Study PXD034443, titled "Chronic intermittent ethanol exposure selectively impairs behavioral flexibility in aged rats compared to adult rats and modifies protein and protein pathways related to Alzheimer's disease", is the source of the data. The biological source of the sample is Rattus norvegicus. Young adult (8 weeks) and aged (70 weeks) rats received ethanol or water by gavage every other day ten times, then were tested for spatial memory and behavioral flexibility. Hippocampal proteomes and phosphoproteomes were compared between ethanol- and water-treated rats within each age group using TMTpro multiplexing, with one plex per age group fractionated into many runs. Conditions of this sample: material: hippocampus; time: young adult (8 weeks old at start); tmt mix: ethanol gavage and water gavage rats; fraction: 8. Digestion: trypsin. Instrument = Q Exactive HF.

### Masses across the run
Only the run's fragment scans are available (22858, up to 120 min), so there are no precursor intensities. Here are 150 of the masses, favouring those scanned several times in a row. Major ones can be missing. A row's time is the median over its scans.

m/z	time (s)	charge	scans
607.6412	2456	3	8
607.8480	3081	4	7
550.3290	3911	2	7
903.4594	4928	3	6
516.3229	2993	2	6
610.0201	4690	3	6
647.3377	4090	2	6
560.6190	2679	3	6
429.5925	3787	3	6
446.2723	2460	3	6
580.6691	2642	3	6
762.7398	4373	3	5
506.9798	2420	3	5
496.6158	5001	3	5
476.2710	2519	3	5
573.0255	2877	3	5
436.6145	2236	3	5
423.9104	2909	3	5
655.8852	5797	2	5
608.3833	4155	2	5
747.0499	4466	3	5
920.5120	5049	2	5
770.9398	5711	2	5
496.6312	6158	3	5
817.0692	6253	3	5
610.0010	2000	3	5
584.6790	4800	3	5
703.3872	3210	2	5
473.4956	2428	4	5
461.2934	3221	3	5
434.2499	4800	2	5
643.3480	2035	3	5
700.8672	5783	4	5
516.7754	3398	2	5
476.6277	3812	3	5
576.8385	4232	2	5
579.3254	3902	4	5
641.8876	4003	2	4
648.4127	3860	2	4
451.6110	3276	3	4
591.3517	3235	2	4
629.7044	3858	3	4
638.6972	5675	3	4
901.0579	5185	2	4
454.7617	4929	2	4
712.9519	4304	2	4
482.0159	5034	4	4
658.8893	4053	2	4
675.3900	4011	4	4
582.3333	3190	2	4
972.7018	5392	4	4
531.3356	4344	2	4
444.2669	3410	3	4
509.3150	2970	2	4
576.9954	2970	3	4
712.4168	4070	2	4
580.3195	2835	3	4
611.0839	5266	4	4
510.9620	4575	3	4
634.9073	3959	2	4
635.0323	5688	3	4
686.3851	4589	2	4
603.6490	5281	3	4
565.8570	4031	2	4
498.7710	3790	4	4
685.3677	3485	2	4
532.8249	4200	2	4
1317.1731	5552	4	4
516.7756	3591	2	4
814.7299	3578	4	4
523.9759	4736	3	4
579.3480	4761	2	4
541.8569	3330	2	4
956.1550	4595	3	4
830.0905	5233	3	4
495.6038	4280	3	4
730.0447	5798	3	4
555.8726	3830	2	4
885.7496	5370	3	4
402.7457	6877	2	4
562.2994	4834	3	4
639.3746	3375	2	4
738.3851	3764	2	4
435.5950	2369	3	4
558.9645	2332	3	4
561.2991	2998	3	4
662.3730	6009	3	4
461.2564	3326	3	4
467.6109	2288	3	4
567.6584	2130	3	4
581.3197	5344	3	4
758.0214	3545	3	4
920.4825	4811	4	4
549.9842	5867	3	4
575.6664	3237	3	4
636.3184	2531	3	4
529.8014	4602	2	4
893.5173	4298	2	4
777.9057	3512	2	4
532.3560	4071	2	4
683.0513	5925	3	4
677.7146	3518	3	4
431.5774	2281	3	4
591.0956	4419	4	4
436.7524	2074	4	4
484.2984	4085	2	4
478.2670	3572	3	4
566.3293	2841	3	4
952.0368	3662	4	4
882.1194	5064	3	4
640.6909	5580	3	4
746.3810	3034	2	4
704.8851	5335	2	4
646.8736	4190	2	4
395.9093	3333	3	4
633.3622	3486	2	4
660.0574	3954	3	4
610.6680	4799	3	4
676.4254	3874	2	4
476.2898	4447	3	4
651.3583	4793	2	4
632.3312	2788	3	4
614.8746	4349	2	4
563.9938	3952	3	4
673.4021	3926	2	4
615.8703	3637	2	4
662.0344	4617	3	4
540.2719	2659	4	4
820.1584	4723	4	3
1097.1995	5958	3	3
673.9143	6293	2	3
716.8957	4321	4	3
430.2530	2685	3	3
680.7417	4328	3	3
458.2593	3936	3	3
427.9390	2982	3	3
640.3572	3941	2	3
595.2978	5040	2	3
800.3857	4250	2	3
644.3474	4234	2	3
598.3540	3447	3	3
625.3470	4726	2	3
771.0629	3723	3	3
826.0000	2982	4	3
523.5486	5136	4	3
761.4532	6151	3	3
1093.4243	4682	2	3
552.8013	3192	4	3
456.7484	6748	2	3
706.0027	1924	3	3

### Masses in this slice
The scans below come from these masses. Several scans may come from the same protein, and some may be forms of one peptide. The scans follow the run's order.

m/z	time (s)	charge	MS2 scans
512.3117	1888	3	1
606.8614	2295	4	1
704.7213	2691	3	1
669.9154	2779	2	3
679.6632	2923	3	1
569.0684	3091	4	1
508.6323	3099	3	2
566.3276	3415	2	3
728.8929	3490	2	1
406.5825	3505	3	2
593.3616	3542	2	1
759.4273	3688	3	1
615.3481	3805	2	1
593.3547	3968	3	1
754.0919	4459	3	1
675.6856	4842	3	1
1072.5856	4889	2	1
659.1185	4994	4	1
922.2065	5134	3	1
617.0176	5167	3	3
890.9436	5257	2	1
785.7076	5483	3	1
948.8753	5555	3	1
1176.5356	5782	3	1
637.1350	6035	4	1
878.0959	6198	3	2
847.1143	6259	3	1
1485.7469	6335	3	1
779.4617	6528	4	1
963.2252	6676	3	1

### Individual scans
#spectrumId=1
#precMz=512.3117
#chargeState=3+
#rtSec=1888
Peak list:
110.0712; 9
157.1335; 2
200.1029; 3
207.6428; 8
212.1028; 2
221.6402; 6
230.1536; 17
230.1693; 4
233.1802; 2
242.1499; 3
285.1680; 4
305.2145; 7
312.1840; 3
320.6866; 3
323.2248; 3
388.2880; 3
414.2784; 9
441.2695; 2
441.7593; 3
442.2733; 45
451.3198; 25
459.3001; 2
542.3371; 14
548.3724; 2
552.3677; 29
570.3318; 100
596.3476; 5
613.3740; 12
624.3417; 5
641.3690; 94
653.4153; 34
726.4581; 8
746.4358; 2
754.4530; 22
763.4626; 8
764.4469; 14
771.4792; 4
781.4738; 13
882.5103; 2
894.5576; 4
Candidate: [+304.2071]-HQALQTTK[+304.2071] (confidence 99%)
Source protein: C2 calcium-dependent domain containing 5 (C2cd5, A0ABK0LND7)
Annotated peaks:
| m/z | ion |
|---|---|
| 451.32 | y1 |
| 552.37 | y2 |
| 653.42 | y3 |
| 781.47 | y4 |
| 894.56 | y5 |
| 442.27 | b1 |
| 221.64 | b1^2+ |
| 570.33 | b2 |
| 641.37 | b3 |
| 754.45 | b4 |
| 882.51 | b5 |
| 441.76 | b5^2+ |
| 763.46 | y4-H2O |
| 764.45 | y4-NH3 |
| 624.34 | b3-NH3 |
| 312.18 | b3-H2O^2+ |
| 414.28 | a1 |
| 542.34 | a2 |
| 613.37 | a3 |
| 726.46 | a4 |
| 200.10 | int QA |
| 242.15 | int LQ |
| 110.07 | H immonium |
| 305.21 | whole tag |

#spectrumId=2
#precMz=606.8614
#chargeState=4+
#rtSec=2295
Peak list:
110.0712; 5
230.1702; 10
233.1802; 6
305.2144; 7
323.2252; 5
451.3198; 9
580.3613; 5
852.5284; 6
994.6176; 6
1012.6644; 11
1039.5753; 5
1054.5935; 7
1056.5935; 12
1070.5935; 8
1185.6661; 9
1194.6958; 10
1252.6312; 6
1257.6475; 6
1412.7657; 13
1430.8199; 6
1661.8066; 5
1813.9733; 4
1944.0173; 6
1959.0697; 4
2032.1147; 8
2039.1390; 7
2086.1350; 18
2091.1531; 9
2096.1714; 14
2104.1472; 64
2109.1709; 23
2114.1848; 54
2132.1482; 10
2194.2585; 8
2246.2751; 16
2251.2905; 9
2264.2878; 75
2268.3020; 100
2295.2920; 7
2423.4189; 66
Candidate: [+304.2071]-K[+304.2071]QEAEW[+31.9898]K[+304.2071]EK[+304.2071] (confidence 40%)
Source protein: Clathrin light chain A (Clta, P08081), if the peptide is right
Annotated peaks:
| m/z | ion |
|---|---|
| 451.32 | y1 |
| 580.36 | y2 |
| 1012.66 | y3 |
| 1430.82 | y6 |
| 994.62 | b3 |
| 1194.70 | b5 |
| 1412.77 | b6 |
| 305.21 | whole tag |

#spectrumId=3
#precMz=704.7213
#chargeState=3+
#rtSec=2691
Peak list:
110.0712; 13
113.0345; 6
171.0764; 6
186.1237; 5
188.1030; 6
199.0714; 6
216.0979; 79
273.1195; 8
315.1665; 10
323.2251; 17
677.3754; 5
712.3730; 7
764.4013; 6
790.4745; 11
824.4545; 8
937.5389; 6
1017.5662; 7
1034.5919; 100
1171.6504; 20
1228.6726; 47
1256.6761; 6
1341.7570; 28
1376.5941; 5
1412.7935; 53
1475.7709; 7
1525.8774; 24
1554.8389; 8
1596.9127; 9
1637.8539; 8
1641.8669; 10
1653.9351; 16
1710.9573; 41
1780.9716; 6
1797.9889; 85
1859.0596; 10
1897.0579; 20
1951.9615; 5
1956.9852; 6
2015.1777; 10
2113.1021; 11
Candidate: unassigned

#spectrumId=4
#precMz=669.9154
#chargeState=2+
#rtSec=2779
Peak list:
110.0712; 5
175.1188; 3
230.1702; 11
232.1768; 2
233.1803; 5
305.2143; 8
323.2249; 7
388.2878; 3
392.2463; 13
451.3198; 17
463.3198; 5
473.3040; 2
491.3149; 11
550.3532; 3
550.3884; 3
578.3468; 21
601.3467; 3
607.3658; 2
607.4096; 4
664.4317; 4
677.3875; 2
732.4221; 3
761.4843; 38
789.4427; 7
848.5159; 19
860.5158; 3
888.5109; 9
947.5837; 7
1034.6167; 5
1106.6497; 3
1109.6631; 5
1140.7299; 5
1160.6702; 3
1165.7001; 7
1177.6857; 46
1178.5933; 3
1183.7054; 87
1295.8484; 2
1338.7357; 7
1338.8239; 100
Candidate: [+304.2071]-SVSPGGVK[+304.2071] (confidence 99%)
Source protein: Erythrocyte membrane protein band 4.1-like 3 (Epb41l3, A6KF70)
Annotated peaks:
| m/z | ion |
|---|---|
| 451.32 | y1 |
| 550.39 | y2 |
| 607.41 | y3 |
| 664.43 | y4 |
| 761.48 | y5 |
| 848.52 | y6 |
| 947.58 | y7 |
| 392.25 | b1 |
| 491.31 | b2 |
| 578.35 | b3 |
| 732.42 | b5 |
| 789.44 | b6 |
| 888.51 | b7 |
| 473.30 | b2-H2O |
| 463.32 | a2 |
| 550.35 | a3 |
| 860.52 | a7 |
| 1338.82 | parent |
| 305.21 | whole tag |

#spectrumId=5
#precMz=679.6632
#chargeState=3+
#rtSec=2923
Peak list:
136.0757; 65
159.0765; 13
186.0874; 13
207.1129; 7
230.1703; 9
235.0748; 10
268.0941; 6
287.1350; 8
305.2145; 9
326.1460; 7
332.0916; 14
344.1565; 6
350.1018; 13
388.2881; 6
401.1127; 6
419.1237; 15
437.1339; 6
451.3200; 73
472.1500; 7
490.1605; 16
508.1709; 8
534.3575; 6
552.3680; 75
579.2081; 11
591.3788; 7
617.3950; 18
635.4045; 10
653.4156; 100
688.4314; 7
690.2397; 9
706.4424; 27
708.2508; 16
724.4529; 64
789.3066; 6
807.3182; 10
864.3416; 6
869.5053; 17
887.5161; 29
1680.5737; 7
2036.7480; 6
Candidate: DSM[+15.9949]SAAEVGTGQYATTK[+304.2071] (confidence 99%)
Source protein: Erythrocyte membrane protein band 4.1-like 3 (Epb41l3, A6KF70)
Annotated peaks:
| m/z | ion |
|---|---|
| 451.32 | y1 |
| 552.37 | y2 |
| 653.42 | y3 |
| 724.45 | y4 |
| 887.52 | y5 |
| 350.10 | b3 |
| 437.13 | b4 |
| 508.17 | b5 |
| 579.21 | b6 |
| 708.25 | b7 |
| 807.32 | b8 |
| 864.34 | b9 |
| 534.36 | y2-H2O |
| 635.40 | y3-H2O |
| 706.44 | y4-H2O |
| 869.51 | y5-H2O |
| 332.09 | b3-H2O |
| 419.12 | b4-H2O |
| 490.16 | b5-H2O |
| 690.24 | b7-H2O |
| 789.31 | b8-H2O |
| 159.08 | int SA |
| 186.09 | int GQ |
| 235.07 | int SM[+15.9949] |
| 287.14 | int TGQ |
| 344.16 | int GTGQ |
| 136.08 | Y immonium |
| 305.21 | whole tag |

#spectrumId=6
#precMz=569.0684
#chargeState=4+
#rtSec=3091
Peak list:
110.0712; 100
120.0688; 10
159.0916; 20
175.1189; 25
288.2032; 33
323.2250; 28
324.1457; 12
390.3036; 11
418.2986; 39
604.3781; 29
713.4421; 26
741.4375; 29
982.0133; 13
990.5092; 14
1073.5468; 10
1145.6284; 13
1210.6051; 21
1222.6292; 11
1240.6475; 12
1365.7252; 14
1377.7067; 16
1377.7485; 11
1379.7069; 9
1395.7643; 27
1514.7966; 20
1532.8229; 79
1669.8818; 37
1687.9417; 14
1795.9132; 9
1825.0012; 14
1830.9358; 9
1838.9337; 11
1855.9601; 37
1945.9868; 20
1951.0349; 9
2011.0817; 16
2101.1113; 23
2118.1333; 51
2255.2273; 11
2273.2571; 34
Candidate: unassigned

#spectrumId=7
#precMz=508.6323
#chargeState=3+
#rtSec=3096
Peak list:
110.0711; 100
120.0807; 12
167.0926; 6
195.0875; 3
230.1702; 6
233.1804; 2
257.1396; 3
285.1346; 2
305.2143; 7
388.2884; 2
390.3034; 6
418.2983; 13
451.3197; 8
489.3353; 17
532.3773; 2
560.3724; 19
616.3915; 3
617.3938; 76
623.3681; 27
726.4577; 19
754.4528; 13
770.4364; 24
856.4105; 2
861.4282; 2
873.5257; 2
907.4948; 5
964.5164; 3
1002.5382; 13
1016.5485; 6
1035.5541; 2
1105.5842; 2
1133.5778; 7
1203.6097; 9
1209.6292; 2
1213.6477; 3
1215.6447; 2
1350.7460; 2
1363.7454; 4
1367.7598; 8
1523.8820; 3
Candidate: [+304.2071]-LAAGHFDGK[+304.2071] (confidence 99%)
Source protein: NmrA-like family domain-containing protein 1 (Fragments) (Nmral1, P86172)
Annotated peaks:
| m/z | ion |
|---|---|
| 451.32 | y1 |
| 623.37 | y3 |
| 770.44 | y4 |
| 907.49 | y5 |
| 964.52 | y6 |
| 1035.55 | y7 |
| 418.30 | b1 |
| 489.34 | b2 |
| 560.37 | b3 |
| 617.39 | b4 |
| 754.45 | b5 |
| 1016.55 | b7 |
| 390.30 | a1 |
| 532.38 | a3 |
| 726.46 | a5 |
| 1523.88 | parent |
| 167.09 | int GH-CO |
| 195.09 | int GH |
| 257.14 | int HF-CO |
| 285.13 | int HF |
| 110.07 | H immonium |
| 120.08 | F immonium |
| 305.21 | whole tag |

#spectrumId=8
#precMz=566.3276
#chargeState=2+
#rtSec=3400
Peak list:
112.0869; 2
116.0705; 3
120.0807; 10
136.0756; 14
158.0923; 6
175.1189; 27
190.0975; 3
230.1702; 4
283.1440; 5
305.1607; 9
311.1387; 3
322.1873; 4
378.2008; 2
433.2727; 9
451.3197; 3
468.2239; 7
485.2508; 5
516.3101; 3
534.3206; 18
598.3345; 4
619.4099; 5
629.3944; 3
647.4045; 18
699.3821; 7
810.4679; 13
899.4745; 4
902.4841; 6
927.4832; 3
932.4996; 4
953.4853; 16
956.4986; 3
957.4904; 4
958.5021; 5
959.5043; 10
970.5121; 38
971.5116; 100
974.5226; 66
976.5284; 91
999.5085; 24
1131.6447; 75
Candidate: [+304.2071]-GATIYFR (confidence 45%)
Annotated peaks:
| m/z | ion |
|---|---|
| 175.12 | y1 |
| 322.19 | y2 |
| 485.25 | y3 |
| 598.33 | y4 |
| 699.38 | y5 |
| 433.27 | b2 |
| 534.32 | b3 |
| 647.40 | b4 |
| 810.47 | b5 |
| 158.09 | y1-NH3 |
| 305.16 | y2-NH3 |
| 468.22 | y3-NH3 |
| 516.31 | b3-H2O |
| 629.39 | b4-H2O |
| 619.41 | a4 |
| 1131.64 | parent |
| 378.20 | int TIY |
| 112.09 | R-NH3 immonium |
| 120.08 | F immonium |
| 136.08 | Y immonium |

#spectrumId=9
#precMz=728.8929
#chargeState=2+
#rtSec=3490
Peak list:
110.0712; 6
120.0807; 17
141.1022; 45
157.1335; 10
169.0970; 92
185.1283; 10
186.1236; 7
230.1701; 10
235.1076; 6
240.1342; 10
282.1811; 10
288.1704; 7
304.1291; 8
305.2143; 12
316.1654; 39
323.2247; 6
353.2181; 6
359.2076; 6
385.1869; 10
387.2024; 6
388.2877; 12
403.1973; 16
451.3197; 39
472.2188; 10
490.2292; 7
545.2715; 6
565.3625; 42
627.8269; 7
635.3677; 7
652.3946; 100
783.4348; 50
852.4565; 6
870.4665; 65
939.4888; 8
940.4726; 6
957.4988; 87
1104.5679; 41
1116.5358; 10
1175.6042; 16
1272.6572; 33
Candidate: IAPAFSSMSNK[+304.2071] (confidence 99%)
Source protein: Thioredoxin-like protein 1 (Txnl1, Q920J4)
Annotated peaks:
| m/z | ion |
|---|---|
| 451.32 | y1 |
| 565.36 | y2 |
| 652.39 | y3 |
| 783.43 | y4 |
| 870.47 | y5 |
| 957.50 | y6 |
| 1104.57 | y7 |
| 1175.60 | y8 |
| 1272.66 | y9 |
| 185.13 | b2 |
| 282.18 | b3 |
| 353.22 | b4 |
| 635.37 | y3-NH3 |
| 852.46 | y5-H2O |
| 939.49 | y6-H2O |
| 940.47 | y6-NH3 |
| 627.83 | y9-H2O^2+ |
| 157.13 | a2 |
| 141.10 | int AP-CO |
| 169.10 | int AP |
| 235.11 | int FS |
| 240.13 | int APA |
| 316.17 | int PAF |
| 387.20 | int APAF |
| 403.20 | int PAFS |
| 490.23 | int PAFSS |
| 120.08 | F immonium |
| 305.21 | whole tag |

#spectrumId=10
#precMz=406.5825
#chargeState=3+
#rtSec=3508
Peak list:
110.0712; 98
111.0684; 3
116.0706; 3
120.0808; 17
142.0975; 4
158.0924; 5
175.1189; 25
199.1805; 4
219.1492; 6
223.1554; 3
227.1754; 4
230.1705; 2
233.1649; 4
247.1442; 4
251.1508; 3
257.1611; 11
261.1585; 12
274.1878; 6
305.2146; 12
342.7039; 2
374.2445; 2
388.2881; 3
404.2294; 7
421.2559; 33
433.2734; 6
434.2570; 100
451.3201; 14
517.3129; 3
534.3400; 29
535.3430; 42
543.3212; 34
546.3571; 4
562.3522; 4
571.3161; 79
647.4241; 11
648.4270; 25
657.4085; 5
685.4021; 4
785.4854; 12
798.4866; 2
Candidate: [+304.2071]-EHLLFVR (confidence 99%)
Source protein: HECT-type E3 ubiquitin transferase (Hecw2, D4ADD3)
Annotated peaks:
| m/z | ion |
|---|---|
| 175.12 | y1 |
| 274.19 | y2 |
| 421.26 | y3 |
| 534.34 | y4 |
| 647.42 | y5 |
| 434.26 | b1 |
| 571.32 | b2 |
| 342.70 | b3^2+ |
| 158.09 | y1-NH3 |
| 257.16 | y2-NH3 |
| 404.23 | y3-NH3 |
| 517.31 | y4-NH3 |
| 543.32 | a2 |
| 199.18 | int LL-CO |
| 219.15 | int FV-CO |
| 223.16 | int HL-CO |
| 227.18 | int LL |
| 233.16 | int LF-CO |
| 247.14 | int FV |
| 251.15 | int HL |
| 261.16 | int LF |
| 374.24 | int LLF |
| 110.07 | H immonium |
| 120.08 | F immonium |
| 305.21 | whole tag |

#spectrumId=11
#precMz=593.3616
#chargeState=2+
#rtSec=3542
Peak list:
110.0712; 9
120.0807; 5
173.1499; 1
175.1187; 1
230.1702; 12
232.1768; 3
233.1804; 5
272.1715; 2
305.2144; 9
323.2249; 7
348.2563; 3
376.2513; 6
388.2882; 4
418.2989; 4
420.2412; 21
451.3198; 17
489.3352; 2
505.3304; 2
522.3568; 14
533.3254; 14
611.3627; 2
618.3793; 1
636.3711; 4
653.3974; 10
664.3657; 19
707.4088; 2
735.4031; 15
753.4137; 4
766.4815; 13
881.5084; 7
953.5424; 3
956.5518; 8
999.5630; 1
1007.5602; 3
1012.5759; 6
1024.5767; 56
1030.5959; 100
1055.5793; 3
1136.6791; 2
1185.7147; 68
Candidate: unassigned

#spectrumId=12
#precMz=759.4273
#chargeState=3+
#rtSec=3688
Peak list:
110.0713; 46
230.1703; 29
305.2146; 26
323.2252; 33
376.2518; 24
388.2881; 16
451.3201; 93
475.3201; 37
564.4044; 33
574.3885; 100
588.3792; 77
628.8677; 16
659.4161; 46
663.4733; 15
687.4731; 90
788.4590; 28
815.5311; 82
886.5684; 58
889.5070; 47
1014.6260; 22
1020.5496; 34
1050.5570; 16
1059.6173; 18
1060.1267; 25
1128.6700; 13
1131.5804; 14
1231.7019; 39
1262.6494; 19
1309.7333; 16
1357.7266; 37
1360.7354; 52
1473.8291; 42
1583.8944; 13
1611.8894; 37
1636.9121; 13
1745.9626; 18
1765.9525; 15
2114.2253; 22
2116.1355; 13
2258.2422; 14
Candidate: [+304.2071]-AVVLQAQNQMTEAHK[+304.2071] (confidence 99%)
Source protein: Anaphase-promoting complex subunit 5 (Anapc5, A1L1K3)
Annotated peaks:
| m/z | ion |
|---|---|
| 451.32 | y1 |
| 588.38 | y2 |
| 659.42 | y3 |
| 788.46 | y4 |
| 889.51 | y5 |
| 1020.55 | y6 |
| 1262.65 | y8 |
| 376.25 | b1 |
| 475.32 | b2 |
| 574.39 | b3 |
| 687.47 | b4 |
| 815.53 | b5 |
| 886.57 | b6 |
| 1014.63 | b7 |
| 1128.67 | b8 |
| 1131.58 | y7-NH3 |
| 110.07 | H immonium |
| 305.21 | whole tag |

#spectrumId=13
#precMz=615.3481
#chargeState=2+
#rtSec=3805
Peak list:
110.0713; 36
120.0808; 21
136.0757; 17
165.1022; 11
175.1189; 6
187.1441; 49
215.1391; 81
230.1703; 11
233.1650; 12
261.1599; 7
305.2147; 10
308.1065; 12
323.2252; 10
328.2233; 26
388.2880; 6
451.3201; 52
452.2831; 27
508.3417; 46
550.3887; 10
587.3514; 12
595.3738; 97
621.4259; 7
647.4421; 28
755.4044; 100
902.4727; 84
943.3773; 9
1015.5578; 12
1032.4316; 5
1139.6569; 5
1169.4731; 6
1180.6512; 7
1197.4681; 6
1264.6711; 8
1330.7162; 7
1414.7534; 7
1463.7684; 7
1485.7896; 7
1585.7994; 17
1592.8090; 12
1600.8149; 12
Candidate: no peptide assigned

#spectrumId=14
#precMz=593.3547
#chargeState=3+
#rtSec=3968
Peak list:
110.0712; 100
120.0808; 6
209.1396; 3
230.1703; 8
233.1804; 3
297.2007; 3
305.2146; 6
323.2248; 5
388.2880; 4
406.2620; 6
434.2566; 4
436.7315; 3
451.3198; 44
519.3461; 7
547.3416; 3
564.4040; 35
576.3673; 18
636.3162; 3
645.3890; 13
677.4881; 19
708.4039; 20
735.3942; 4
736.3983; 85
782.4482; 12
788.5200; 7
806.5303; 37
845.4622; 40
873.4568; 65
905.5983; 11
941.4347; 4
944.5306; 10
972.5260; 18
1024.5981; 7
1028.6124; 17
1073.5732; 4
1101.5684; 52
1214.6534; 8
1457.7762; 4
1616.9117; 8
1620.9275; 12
Candidate: [+304.2071]-TLGC[+57.0215]HVEILK[+304.2071] (confidence 99%)
Source protein: C-Maf-inducing protein (Cmip, A0A0G2JYB9)
Annotated peaks:
| m/z | ion |
|---|---|
| 451.32 | y1 |
| 564.40 | y2 |
| 677.49 | y3 |
| 806.53 | y4 |
| 905.60 | y5 |
| 406.26 | b1 |
| 519.35 | b2 |
| 576.37 | b3 |
| 736.40 | b4 |
| 873.46 | b5 |
| 972.53 | b6 |
| 1101.57 | b7 |
| 1214.65 | b8 |
| 788.52 | y4-H2O |
| 708.40 | a4 |
| 845.46 | a5 |
| 944.53 | a6 |
| 1073.57 | a7 |
| 110.07 | H immonium |
| 305.21 | whole tag |

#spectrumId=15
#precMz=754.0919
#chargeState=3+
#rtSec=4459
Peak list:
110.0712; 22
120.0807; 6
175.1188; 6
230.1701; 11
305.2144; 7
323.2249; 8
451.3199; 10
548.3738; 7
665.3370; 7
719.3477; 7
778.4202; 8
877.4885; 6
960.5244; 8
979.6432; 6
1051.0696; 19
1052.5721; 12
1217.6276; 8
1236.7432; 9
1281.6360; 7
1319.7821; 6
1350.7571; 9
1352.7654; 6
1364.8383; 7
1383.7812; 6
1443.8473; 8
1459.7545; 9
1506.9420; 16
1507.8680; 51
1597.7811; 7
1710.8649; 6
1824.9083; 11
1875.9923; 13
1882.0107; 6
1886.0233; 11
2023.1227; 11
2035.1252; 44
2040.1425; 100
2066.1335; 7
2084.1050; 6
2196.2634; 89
Candidate: [+304.2071]-K[+304.2071]LEQEM[+15.9949]VLSQAFGR (confidence 90%)
Source protein: Diacylglycerol lipase-alpha (Dagla, Q5YLM1)
Annotated peaks:
| m/z | ion |
|---|---|
| 175.12 | y1 |
| 665.34 | y6 |
| 778.42 | y7 |
| 877.49 | y8 |
| 1281.64 | y11 |
| 979.64 | b3 |
| 1236.74 | b5 |
| 1383.78 | b6 |
| 960.52 | y9-CH4SO |
| 1217.63 | y11-CH4SO |
| 1459.75 | y13-CH4SO |
| 1319.78 | b6-CH4SO |
| 120.08 | F immonium |
| 305.21 | whole tag |

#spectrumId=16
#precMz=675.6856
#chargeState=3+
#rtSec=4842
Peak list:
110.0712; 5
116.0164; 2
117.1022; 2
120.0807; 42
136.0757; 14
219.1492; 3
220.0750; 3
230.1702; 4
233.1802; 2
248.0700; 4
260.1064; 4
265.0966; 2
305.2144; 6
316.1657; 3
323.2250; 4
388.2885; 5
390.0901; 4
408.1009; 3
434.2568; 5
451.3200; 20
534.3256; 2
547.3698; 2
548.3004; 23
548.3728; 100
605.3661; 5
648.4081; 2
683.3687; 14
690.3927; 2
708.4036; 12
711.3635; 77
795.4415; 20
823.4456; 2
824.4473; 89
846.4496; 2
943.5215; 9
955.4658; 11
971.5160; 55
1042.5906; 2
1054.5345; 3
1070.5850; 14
Candidate: [+304.2071]-ENYLFVC[+57.0215]SC[+57.0215]PK[+304.2071] (confidence 99%)
Source protein: Protein-lysine N-trimethyltransferase SMYD5 (Smyd5, D3ZII8)
Annotated peaks:
| m/z | ion |
|---|---|
| 451.32 | y1 |
| 548.37 | y2 |
| 708.40 | y3 |
| 795.44 | y4 |
| 955.47 | y5 |
| 1054.53 | y6 |
| 434.26 | b1 |
| 548.30 | b2 |
| 711.36 | b3 |
| 824.45 | b4 |
| 971.52 | b5 |
| 1070.59 | b6 |
| 690.39 | y3-H2O |
| 683.37 | a3 |
| 943.52 | a5 |
| 1042.59 | a6 |
| 220.08 | int C[+57.0215]S-CO |
| 248.07 | int C[+57.0215]S |
| 260.11 | int VC[+57.0215] |
| 390.09 | int C[+57.0215]SC[+57.0215]-H2O |
| 408.10 | int C[+57.0215]SC[+57.0215] |
| 120.08 | F immonium |
| 136.08 | Y immonium |
| 305.21 | whole tag |

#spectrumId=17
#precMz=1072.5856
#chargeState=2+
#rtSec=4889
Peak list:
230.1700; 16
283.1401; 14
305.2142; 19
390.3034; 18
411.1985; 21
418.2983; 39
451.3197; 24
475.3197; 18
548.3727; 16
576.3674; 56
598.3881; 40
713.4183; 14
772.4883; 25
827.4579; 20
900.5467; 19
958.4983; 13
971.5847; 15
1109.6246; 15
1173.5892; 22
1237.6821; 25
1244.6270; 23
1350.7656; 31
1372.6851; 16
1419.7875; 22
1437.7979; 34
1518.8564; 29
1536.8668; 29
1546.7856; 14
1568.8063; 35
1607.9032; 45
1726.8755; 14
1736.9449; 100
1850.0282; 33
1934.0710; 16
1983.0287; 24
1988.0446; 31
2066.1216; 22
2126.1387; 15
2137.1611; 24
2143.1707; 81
Candidate: [+304.2071]-IGTPVQATNMNDFK[+304.2071] (confidence 99%)
Source protein: Thioredoxin-like protein 1 (Txnl1, Q920J4)
Annotated peaks:
| m/z | ion |
|---|---|
| 451.32 | y1 |
| 598.39 | y2 |
| 713.42 | y3 |
| 827.46 | y4 |
| 958.50 | y5 |
| 1173.59 | y7 |
| 1244.63 | y8 |
| 1372.69 | y9 |
| 1568.81 | y11 |
| 1726.88 | y13 |
| 418.30 | b1 |
| 475.32 | b2 |
| 576.37 | b3 |
| 772.49 | b5 |
| 900.55 | b6 |
| 971.58 | b7 |
| 1546.79 | b12 |
| 390.30 | a1 |
| 548.37 | a3 |
| 305.21 | whole tag |

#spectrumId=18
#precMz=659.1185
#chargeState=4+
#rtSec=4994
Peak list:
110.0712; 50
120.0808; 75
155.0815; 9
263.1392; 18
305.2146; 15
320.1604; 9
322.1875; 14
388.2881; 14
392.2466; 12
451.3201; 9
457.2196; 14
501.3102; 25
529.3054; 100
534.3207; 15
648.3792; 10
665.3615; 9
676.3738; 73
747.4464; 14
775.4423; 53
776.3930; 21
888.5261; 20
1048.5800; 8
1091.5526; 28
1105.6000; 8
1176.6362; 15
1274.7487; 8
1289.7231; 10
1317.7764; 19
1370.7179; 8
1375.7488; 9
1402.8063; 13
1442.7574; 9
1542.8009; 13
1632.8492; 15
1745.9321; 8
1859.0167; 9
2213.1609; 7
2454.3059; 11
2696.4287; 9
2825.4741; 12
Candidate: [+304.2071]-SHFVLIAGEPLREPVVQHGPF (confidence 99%)
Source protein: Pirin (Pir, Q5M827)
Annotated peaks:
| m/z | ion |
|---|---|
| 263.14 | y2 |
| 320.16 | y3 |
| 457.22 | y4 |
| 1375.75 | y12 |
| 1632.85 | y15 |
| 1745.93 | y16 |
| 1859.02 | y17 |
| 392.25 | b1 |
| 529.31 | b2 |
| 676.37 | b3 |
| 775.44 | b4 |
| 888.53 | b5 |
| 501.31 | b6^2+ |
| 648.38 | a3 |
| 747.45 | a4 |
| 155.08 | int GP |
| 110.07 | H immonium |
| 120.08 | F immonium |
| 305.21 | whole tag |

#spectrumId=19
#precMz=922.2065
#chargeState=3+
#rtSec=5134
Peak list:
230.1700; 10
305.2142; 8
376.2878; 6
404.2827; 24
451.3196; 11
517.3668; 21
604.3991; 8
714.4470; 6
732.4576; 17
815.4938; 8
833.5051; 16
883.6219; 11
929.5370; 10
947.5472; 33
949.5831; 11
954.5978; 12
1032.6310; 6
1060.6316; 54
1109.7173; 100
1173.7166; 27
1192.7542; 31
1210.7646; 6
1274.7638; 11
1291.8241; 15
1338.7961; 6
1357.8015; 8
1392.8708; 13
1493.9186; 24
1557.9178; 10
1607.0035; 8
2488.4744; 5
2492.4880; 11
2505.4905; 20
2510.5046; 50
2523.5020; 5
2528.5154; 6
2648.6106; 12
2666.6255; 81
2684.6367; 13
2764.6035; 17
Candidate: [+304.2071]-VISQTNLITTVT[+79.9663]PEK[+304.2071]K[+304.2071] (confidence 90%); [+304.2071]-VISQTNLITT[+79.9663]VTPEK[+304.2071]K[+304.2071] (confidence 5%)
Localization is not certain.
Source protein: Erythrocyte membrane protein band 4.1-like 3 (Epb41l3, A6KF70)
Annotated peaks under the best match:
| m/z | ion |
|---|---|
| 451.32 | y1 |
| 883.62 | y2 |
| 1109.72 | y4 |
| 404.28 | b1 |
| 517.37 | b2 |
| 604.40 | b3 |
| 732.46 | b4 |
| 833.51 | b5 |
| 947.55 | b6 |
| 1060.63 | b7 |
| 1173.72 | b8 |
| 1274.76 | b9 |
| 1192.75 | y5-H3PO4 |
| 1291.82 | y6-H3PO4 |
| 1392.87 | y7-H3PO4 |
| 1493.92 | y8-H3PO4 |
| 1607.00 | y9-H3PO4 |
| 714.45 | b4-H2O |
| 815.49 | b5-H2O |
| 929.54 | b6-H2O |
| 1357.80 | b10-H2O |
| 1557.92 | b12-H3PO4 |
| 376.29 | a1 |
| 1032.63 | a7 |
| 2764.60 | parent |
| 305.21 | whole tag |

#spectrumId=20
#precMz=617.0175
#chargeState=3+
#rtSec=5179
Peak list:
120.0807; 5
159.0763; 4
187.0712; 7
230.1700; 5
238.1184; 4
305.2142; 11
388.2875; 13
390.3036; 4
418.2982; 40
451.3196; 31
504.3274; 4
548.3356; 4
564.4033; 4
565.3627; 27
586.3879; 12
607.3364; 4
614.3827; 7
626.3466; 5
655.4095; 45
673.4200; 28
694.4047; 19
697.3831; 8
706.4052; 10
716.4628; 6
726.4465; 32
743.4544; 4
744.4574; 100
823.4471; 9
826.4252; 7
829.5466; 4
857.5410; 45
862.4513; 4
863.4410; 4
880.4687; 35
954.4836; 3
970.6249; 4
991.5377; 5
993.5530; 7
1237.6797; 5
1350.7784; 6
Candidate: not identified

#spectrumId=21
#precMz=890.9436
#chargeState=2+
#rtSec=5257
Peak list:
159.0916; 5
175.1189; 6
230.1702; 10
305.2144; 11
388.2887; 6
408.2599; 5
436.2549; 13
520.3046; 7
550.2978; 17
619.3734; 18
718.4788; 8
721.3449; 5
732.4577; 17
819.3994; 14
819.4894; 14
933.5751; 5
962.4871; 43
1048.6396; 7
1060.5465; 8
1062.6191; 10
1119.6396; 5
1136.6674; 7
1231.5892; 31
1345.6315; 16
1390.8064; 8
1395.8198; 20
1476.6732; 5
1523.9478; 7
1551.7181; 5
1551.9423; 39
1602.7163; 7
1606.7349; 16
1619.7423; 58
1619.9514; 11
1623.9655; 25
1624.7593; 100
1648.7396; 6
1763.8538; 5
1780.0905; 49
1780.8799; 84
Candidate: [+304.2071]-MNPGDLQWMTAGR (confidence 90%)
Source protein: Pirin (Pir, Q5M827)
Annotated peaks:
| m/z | ion |
|---|---|
| 175.12 | y1 |
| 721.34 | y6 |
| 962.49 | y8 |
| 1231.59 | y11 |
| 1345.63 | y12 |
| 436.25 | b1 |
| 550.30 | b2 |
| 819.40 | b5 |
| 1060.55 | b7 |
| 408.26 | a1 |
| 1780.88 | parent |
| 159.09 | W immonium |
| 305.21 | whole tag |

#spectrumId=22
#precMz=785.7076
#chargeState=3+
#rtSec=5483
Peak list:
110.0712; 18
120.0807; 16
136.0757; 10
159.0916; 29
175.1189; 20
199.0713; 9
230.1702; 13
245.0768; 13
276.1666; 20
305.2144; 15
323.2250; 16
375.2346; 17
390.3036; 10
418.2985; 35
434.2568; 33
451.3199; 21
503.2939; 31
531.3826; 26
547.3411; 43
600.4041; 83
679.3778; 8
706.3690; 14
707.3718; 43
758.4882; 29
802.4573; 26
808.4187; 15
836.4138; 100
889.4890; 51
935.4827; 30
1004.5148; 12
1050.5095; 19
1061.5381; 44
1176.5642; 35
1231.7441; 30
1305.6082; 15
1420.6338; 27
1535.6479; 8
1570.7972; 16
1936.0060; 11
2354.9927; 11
Candidate: [+304.2071]-ELC[+57.0215]EVDEDGDSWLQVTR (confidence 99%)
Source protein: Nucleoporin NUP188 (Nup188, F1LRC6)
Annotated peaks:
| m/z | ion |
|---|---|
| 175.12 | y1 |
| 276.17 | y2 |
| 375.23 | y3 |
| 503.29 | y4 |
| 802.46 | y6 |
| 889.49 | y7 |
| 1004.51 | y8 |
| 1061.54 | y9 |
| 1176.56 | y10 |
| 1305.61 | y11 |
| 1420.63 | y12 |
| 434.26 | b1 |
| 547.34 | b2 |
| 707.37 | b3 |
| 836.41 | b4 |
| 935.48 | b5 |
| 1050.51 | b6 |
| 1535.65 | b11-H2O |
| 679.38 | a3 |
| 808.42 | a4 |
| 245.08 | int DE |
| 159.09 | W immonium |
| 305.21 | whole tag |

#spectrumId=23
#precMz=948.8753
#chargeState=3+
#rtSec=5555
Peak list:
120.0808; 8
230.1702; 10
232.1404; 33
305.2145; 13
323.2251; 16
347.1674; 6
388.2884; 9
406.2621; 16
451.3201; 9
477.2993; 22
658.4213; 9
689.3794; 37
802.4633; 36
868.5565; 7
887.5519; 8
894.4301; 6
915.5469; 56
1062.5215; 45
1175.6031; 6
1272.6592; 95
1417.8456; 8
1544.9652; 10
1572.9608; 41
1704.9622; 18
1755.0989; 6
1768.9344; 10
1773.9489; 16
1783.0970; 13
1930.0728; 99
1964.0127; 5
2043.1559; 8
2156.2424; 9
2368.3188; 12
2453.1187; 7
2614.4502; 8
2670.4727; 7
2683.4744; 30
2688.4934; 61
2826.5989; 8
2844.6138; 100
Candidate: [+304.2071]-TAPDLLPQK[+304.2071]PLPASAFIEDGR (confidence 99%)
Source protein: Receptor-type tyrosine-protein phosphatase F (Ptprf, Q64604)
Annotated peaks:
| m/z | ion |
|---|---|
| 232.14 | y2 |
| 347.17 | y3 |
| 894.43 | y8 |
| 1062.52 | y10 |
| 1175.60 | y11 |
| 1272.66 | y12 |
| 1704.96 | y13 |
| 1930.07 | y15 |
| 2043.16 | y16 |
| 2156.24 | y17 |
| 2368.32 | y19 |
| 406.26 | b1 |
| 477.30 | b2 |
| 689.38 | b4 |
| 802.46 | b5 |
| 915.55 | b6 |
| 1572.96 | b9 |
| 1783.10 | b11 |
| 887.55 | a6 |
| 1544.97 | a9 |
| 1755.10 | a11 |
| 2844.61 | parent |
| 658.42 | int PQK[+304.2071] |
| 868.56 | int PQK[+304.2071]PL |
| 120.08 | F immonium |
| 305.21 | whole tag |

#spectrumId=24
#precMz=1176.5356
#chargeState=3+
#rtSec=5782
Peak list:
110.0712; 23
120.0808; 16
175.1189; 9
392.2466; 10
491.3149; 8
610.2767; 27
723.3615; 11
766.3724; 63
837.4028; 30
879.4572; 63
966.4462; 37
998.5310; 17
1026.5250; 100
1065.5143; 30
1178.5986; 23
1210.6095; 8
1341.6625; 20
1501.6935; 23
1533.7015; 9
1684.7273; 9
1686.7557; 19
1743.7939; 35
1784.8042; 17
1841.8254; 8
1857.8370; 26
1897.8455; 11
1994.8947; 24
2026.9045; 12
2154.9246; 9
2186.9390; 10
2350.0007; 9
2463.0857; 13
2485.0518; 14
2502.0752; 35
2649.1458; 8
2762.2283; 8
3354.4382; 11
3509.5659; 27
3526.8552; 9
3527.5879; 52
Candidate: [+304.2071]-SVC[+57.0215]DLFPSYC[+57.0215]HNGGQC[+57.0215]YLVENIGAFC[+57.0215]R (confidence 99%)
Source protein: Chondroitin sulfate proteoglycan 5 (Cspg5, Q9ERQ6)
Annotated peaks:
| m/z | ion |
|---|---|
| 175.12 | y1 |
| 610.28 | y5 |
| 723.36 | y6 |
| 837.40 | y7 |
| 966.45 | y8 |
| 1065.51 | y9 |
| 1178.60 | y10 |
| 1341.66 | y11 |
| 1501.69 | y12 |
| 1743.79 | y15 |
| 1857.84 | y16 |
| 1994.89 | y17 |
| 2154.92 | y18 |
| 2502.08 | y21 |
| 2649.15 | y22 |
| 2762.23 | y23 |
| 392.25 | b1 |
| 491.31 | b2 |
| 766.37 | b4 |
| 879.46 | b5 |
| 1026.53 | b6 |
| 1210.61 | b8 |
| 1533.70 | b10 |
| 1784.80 | b12 |
| 1841.83 | b13 |
| 2026.90 | b15 |
| 2186.94 | b16 |
| 2350.00 | b17 |
| 2463.09 | b18 |
| 2485.05 | y21-NH3 |
| 998.53 | a6 |
| 3527.59 | parent |
| 110.07 | H immonium |
| 120.08 | F immonium |

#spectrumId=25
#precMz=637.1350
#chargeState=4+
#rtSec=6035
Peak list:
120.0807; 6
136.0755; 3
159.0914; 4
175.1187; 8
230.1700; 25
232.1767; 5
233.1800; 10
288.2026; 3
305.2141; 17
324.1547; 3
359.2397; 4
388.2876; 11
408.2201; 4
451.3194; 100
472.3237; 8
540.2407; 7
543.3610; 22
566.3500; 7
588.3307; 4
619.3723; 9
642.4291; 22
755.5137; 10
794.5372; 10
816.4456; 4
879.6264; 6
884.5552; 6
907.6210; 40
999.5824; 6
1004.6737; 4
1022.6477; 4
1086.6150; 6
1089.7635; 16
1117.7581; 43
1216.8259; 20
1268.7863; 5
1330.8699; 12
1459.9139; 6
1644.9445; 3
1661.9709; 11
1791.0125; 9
Candidate: [+304.2071]-GK[+304.2071]LPIVNESDELVAIIAR (confidence 99%)
Source protein: Inosine-5'-monophosphate dehydrogenase 2 (Impdh2, E9PU28)
Annotated peaks:
| m/z | ion |
|---|---|
| 175.12 | y1 |
| 359.24 | y3 |
| 472.32 | y4 |
| 543.36 | y5 |
| 642.43 | y6 |
| 755.51 | y7 |
| 884.56 | y8 |
| 999.58 | y9 |
| 1086.62 | y10 |
| 794.54 | b2 |
| 907.62 | b3 |
| 1004.67 | b4 |
| 1117.76 | b5 |
| 1216.83 | b6 |
| 1330.87 | b7 |
| 1459.91 | b8 |
| 1661.97 | b10 |
| 1791.01 | b11 |
| 1644.94 | b10-NH3 |
| 879.63 | a3 |
| 1089.76 | a5 |
| 305.21 | whole tag |

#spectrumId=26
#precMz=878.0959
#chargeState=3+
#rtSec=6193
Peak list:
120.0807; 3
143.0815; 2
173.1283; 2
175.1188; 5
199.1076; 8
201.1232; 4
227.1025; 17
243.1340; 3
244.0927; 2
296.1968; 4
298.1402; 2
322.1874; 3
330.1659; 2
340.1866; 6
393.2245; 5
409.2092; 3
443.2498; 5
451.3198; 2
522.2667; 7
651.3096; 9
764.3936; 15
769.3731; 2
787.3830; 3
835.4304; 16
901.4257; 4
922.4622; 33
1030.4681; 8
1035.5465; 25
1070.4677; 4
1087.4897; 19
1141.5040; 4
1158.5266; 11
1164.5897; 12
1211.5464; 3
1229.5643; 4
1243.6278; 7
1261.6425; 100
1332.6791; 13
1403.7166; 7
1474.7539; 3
Candidate: LSLESEGANEGAAAAPELSALEEAFR (confidence 99%)
Source protein: Tubulin polymerization-promoting protein (Tppp, D3ZQL7)
Annotated peaks:
| m/z | ion |
|---|---|
| 175.12 | y1 |
| 322.19 | y2 |
| 393.22 | y3 |
| 522.27 | y4 |
| 651.31 | y5 |
| 764.39 | y6 |
| 835.43 | y7 |
| 922.46 | y8 |
| 1035.55 | y9 |
| 1164.59 | y10 |
| 1261.64 | y11 |
| 1332.68 | y12 |
| 1403.72 | y13 |
| 1474.75 | y14 |
| 201.12 | b2 |
| 443.25 | b4 |
| 787.38 | b8 |
| 901.43 | b9 |
| 1030.47 | b10 |
| 1087.49 | b11 |
| 1158.53 | b12 |
| 1229.56 | b13 |
| 409.21 | y7-H2O^2+ |
| 1243.63 | y11-H2O |
| 296.20 | b3-H2O |
| 769.37 | b8-H2O |
| 1070.47 | b11-NH3 |
| 1141.50 | b12-NH3 |
| 1211.55 | b13-H2O |
| 173.13 | a2 |
| 143.08 | int AA |
| 199.11 | int PE-CO |
| 227.10 | int PE |
| 243.13 | int LE |
| 244.09 | int NE |
| 298.14 | int APE |
| 330.17 | int SLE |
| 340.19 | int PEL |
| 120.08 | F immonium |

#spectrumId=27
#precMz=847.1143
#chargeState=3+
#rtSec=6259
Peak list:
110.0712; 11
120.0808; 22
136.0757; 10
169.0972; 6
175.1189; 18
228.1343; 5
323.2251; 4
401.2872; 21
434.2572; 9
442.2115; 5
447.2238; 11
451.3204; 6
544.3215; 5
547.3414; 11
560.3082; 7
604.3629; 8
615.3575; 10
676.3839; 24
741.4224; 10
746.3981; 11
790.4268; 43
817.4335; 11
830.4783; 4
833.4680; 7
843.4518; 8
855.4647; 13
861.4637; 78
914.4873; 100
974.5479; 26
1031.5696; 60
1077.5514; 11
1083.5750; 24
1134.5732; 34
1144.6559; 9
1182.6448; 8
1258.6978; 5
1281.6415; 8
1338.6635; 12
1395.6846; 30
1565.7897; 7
Candidate: [+304.2071]-ELENALGIGGFGYPAMAAINAR (confidence 99%)
Source protein: Protein disulfide-isomerase A6 (Pdia6, Q63081)
Annotated peaks:
| m/z | ion |
|---|---|
| 175.12 | y1 |
| 544.32 | y5 |
| 615.36 | y6 |
| 746.40 | y7 |
| 817.43 | y8 |
| 914.49 | y9 |
| 1077.55 | y10 |
| 1134.57 | y11 |
| 1281.64 | y12 |
| 1338.66 | y13 |
| 1395.68 | y14 |
| 1565.79 | y16 |
| 434.26 | b1 |
| 547.34 | b2 |
| 676.38 | b3 |
| 790.43 | b4 |
| 861.46 | b5 |
| 974.55 | b6 |
| 1031.57 | b7 |
| 1144.66 | b8 |
| 1258.70 | b10 |
| 843.45 | b5-H2O |
| 833.47 | a5 |
| 169.10 | int PA |
| 228.13 | int IN |
| 442.21 | int PAMAA |
| 120.08 | F immonium |
| 136.08 | Y immonium |

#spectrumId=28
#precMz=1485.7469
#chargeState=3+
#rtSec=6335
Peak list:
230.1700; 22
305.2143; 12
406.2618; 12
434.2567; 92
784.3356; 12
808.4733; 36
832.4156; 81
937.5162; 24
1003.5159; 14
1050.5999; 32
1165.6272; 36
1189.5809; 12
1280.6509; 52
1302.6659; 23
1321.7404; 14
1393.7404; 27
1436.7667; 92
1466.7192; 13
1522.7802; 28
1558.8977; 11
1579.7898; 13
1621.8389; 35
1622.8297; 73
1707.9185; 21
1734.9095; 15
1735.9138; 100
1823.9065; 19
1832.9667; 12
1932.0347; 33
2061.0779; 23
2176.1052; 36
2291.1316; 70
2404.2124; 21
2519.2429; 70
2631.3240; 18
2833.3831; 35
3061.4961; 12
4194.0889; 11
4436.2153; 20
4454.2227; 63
Candidate: [+304.2071]-EPWDGK[+304.2071]DGELPVEDDIDLSDVELDDLEK[+304.2071]DEL (confidence 99%)
Source protein: Protein disulfide-isomerase A6 (Pdia6, Q63081)
Annotated peaks:
| m/z | ion |
|---|---|
| 808.47 | y4 |
| 937.52 | y5 |
| 1050.60 | y6 |
| 1165.63 | y7 |
| 1280.65 | y8 |
| 1393.74 | y9 |
| 1522.78 | y10 |
| 1621.84 | y11 |
| 1823.91 | y13 |
| 2833.38 | y22 |
| 434.26 | b1 |
| 832.42 | b4 |
| 1321.74 | b6 |
| 1436.77 | b7 |
| 1622.83 | b9 |
| 1735.91 | b10 |
| 1832.97 | b11 |
| 1932.03 | b12 |
| 2061.08 | b13 |
| 2176.11 | b14 |
| 2291.13 | b15 |
| 2404.21 | b16 |
| 2519.24 | b17 |
| 1579.79 | b23-NH3^2+ |
| 406.26 | a1 |
| 1707.92 | a10 |
| 1003.52 | int PWDGK[+304.2071]D |
| 305.21 | whole tag |

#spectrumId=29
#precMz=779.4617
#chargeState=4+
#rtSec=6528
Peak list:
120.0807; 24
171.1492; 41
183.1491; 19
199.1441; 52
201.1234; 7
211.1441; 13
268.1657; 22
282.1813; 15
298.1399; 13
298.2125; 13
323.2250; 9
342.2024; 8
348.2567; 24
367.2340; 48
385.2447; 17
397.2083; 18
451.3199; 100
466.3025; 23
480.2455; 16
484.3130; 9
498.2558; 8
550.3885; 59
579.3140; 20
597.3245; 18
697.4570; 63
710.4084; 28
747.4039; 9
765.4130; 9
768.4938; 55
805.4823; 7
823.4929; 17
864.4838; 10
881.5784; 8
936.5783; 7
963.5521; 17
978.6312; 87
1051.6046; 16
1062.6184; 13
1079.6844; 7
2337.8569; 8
Candidate: VVVSVPAEVTVILLDIEGTTTPIAFVK[+304.2071] (confidence 90%)
Source protein: Enolase-phosphatase E1 (Enoph1, Q5PPH0)
Annotated peaks:
| m/z | ion |
|---|---|
| 451.32 | y1 |
| 550.39 | y2 |
| 697.46 | y3 |
| 768.49 | y4 |
| 881.58 | y5 |
| 978.63 | y6 |
| 1079.68 | y7 |
| 199.14 | b2 |
| 298.21 | b3 |
| 385.24 | b4 |
| 484.31 | b5 |
| 367.23 | b4-H2O |
| 466.30 | b5-H2O |
| 963.55 | b10-H2O |
| 1062.62 | b11-H2O |
| 171.15 | a2 |
| 183.15 | int PI-CO |
| 201.12 | int VT |
| 211.14 | int PI |
| 268.17 | int VPA |
| 282.18 | int PIA |
| 298.14 | int PAE |
| 342.20 | int LLD |
| 397.21 | int VPAE |
| 498.26 | int PAEVT |
| 597.32 | int PAEVTV |
| 120.08 | F immonium |

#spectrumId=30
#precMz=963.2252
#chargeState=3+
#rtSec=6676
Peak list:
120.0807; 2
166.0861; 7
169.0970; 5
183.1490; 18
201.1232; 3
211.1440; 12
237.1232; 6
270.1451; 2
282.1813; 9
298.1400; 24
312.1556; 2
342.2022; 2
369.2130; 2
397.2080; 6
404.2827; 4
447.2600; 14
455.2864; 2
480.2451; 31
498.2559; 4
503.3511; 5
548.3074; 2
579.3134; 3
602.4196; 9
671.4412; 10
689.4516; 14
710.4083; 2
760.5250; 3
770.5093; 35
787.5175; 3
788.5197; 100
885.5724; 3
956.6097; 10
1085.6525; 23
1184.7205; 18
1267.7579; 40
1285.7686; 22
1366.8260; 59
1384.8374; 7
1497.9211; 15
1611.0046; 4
Candidate: [+304.2071]-VVVSVPAEVTVILLDIEGTTTPIAF (confidence 99%)
Source protein: Enolase-phosphatase E1 (Enoph1, Q5PPH0)
Annotated peaks:
| m/z | ion |
|---|---|
| 166.09 | y1 |
| 237.12 | y2 |
| 447.26 | y4 |
| 548.31 | y5 |
| 404.28 | b1 |
| 503.35 | b2 |
| 602.42 | b3 |
| 689.45 | b4 |
| 788.52 | b5 |
| 885.57 | b6 |
| 956.61 | b7 |
| 1085.65 | b8 |
| 1184.72 | b9 |
| 1285.77 | b10 |
| 1384.84 | b11 |
| 1497.92 | b12 |
| 1611.00 | b13 |
| 671.44 | b4-H2O |
| 770.51 | b5-H2O |
| 1267.76 | b10-H2O |
| 1366.83 | b11-H2O |
| 760.53 | a5 |
| 169.10 | int PA |
| 183.15 | int PI-CO |
| 201.12 | int VT |
| 211.14 | int PI |
| 282.18 | int PIA |
| 298.14 | int PAE |
| 342.20 | int LLD |
| 397.21 | int VPAE |
| 455.29 | int ILLD |
| 498.26 | int PAEVT |
| 120.08 | F immonium |

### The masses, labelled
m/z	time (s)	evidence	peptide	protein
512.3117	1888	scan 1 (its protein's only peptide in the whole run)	[+304.2071]-HQALQTTK[+304.2071]	C2cd5 (rests on one peptide)
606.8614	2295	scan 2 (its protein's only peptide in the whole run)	[+304.2071]-K[+304.2071]QEAEW[+31.9898]K[+304.2071]EK[+304.2071] (only a guess)	Clta, if the peptide is right (rests on one peptide)
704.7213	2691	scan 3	unassigned	-
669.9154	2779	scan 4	[+304.2071]-SVSPGGVK[+304.2071]	Epb41l3
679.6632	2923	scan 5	DSM[+15.9949]SAAEVGTGQYATTK[+304.2071]	Epb41l3
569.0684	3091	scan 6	unassigned	-
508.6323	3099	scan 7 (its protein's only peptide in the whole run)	[+304.2071]-LAAGHFDGK[+304.2071]	Nmral1 (rests on one peptide)
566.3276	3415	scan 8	[+304.2071]-GATIYFR (only a guess)	-
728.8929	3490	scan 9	IAPAFSSMSNK[+304.2071]	Txnl1
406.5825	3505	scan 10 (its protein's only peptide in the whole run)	[+304.2071]-EHLLFVR	Hecw2 (rests on one peptide)
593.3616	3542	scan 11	unassigned	-
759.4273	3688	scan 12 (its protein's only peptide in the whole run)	[+304.2071]-AVVLQAQNQMTEAHK[+304.2071]	Anapc5 (rests on one peptide)
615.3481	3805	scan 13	unassigned	-
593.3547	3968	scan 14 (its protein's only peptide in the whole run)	[+304.2071]-TLGC[+57.0215]HVEILK[+304.2071]	Cmip (rests on one peptide)
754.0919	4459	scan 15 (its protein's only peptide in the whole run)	[+304.2071]-K[+304.2071]LEQEM[+15.9949]VLSQAFGR	Dagla (rests on one peptide)
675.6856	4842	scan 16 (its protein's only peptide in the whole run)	[+304.2071]-ENYLFVC[+57.0215]SC[+57.0215]PK[+304.2071]	Smyd5 (rests on one peptide)
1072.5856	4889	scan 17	[+304.2071]-IGTPVQATNMNDFK[+304.2071]	Txnl1
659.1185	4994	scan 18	[+304.2071]-SHFVLIAGEPLREPVVQHGPF	Pir
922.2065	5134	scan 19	[+304.2071]-VISQTNLITTVT[+79.9663]PEK[+304.2071]K[+304.2071] (site uncertain)	Epb41l3
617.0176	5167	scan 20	unassigned	-
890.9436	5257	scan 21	[+304.2071]-MNPGDLQWMTAGR	Pir
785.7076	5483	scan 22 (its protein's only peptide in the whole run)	[+304.2071]-ELC[+57.0215]EVDEDGDSWLQVTR	Nup188 (rests on one peptide)
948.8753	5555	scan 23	[+304.2071]-TAPDLLPQK[+304.2071]PLPASAFIEDGR	Ptprf
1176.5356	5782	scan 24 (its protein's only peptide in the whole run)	[+304.2071]-SVC[+57.0215]DLFPSYC[+57.0215]HNGGQC[+57.0215]YLVENIGAFC[+57.0215]R	Cspg5 (rests on one peptide)
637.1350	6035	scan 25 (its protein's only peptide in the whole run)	[+304.2071]-GK[+304.2071]LPIVNESDELVAIIAR	Impdh2 (rests on one peptide)
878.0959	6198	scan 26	LSLESEGANEGAAAAPELSALEEAFR	Tppp
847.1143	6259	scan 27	[+304.2071]-ELENALGIGGFGYPAMAAINAR	Pdia6
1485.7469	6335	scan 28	[+304.2071]-EPWDGK[+304.2071]DGELPVEDDIDLSDVELDDLEK[+304.2071]DEL	Pdia6
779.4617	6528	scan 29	VVVSVPAEVTVILLDIEGTTTPIAFVK[+304.2071]	Enoph1
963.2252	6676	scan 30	[+304.2071]-VVVSVPAEVTVILLDIEGTTTPIAF	Enoph1

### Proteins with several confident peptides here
- Scans 4, 5 and 19: 3 peptides of Erythrocyte membrane protein band 4.1-like 3 (Epb41l3, A6KF70). These scans cover residues 462-494 and 978-985 of its 1105 residues.
- Scans 9 and 17: 2 peptides of Thioredoxin-like protein 1 (Txnl1, Q920J4). These scans cover residues 40-50 and 266-279 of its 289 residues.
- Scans 18 and 21: 2 peptides of Pirin (Pir, Q5M827). These scans cover residues 85-97 and 236-256 of its 291 residues.
- Scans 27 and 28: 2 peptides of Protein disulfide-isomerase A6 (Pdia6, Q63081). These scans cover residues 344-365 and 410-440 of its 440 residues.
- Scans 29 and 30: 2 peptides of Enolase-phosphatase E1 (Enoph1, Q5PPH0). These scans cover residues 2-28 of its 261 residues.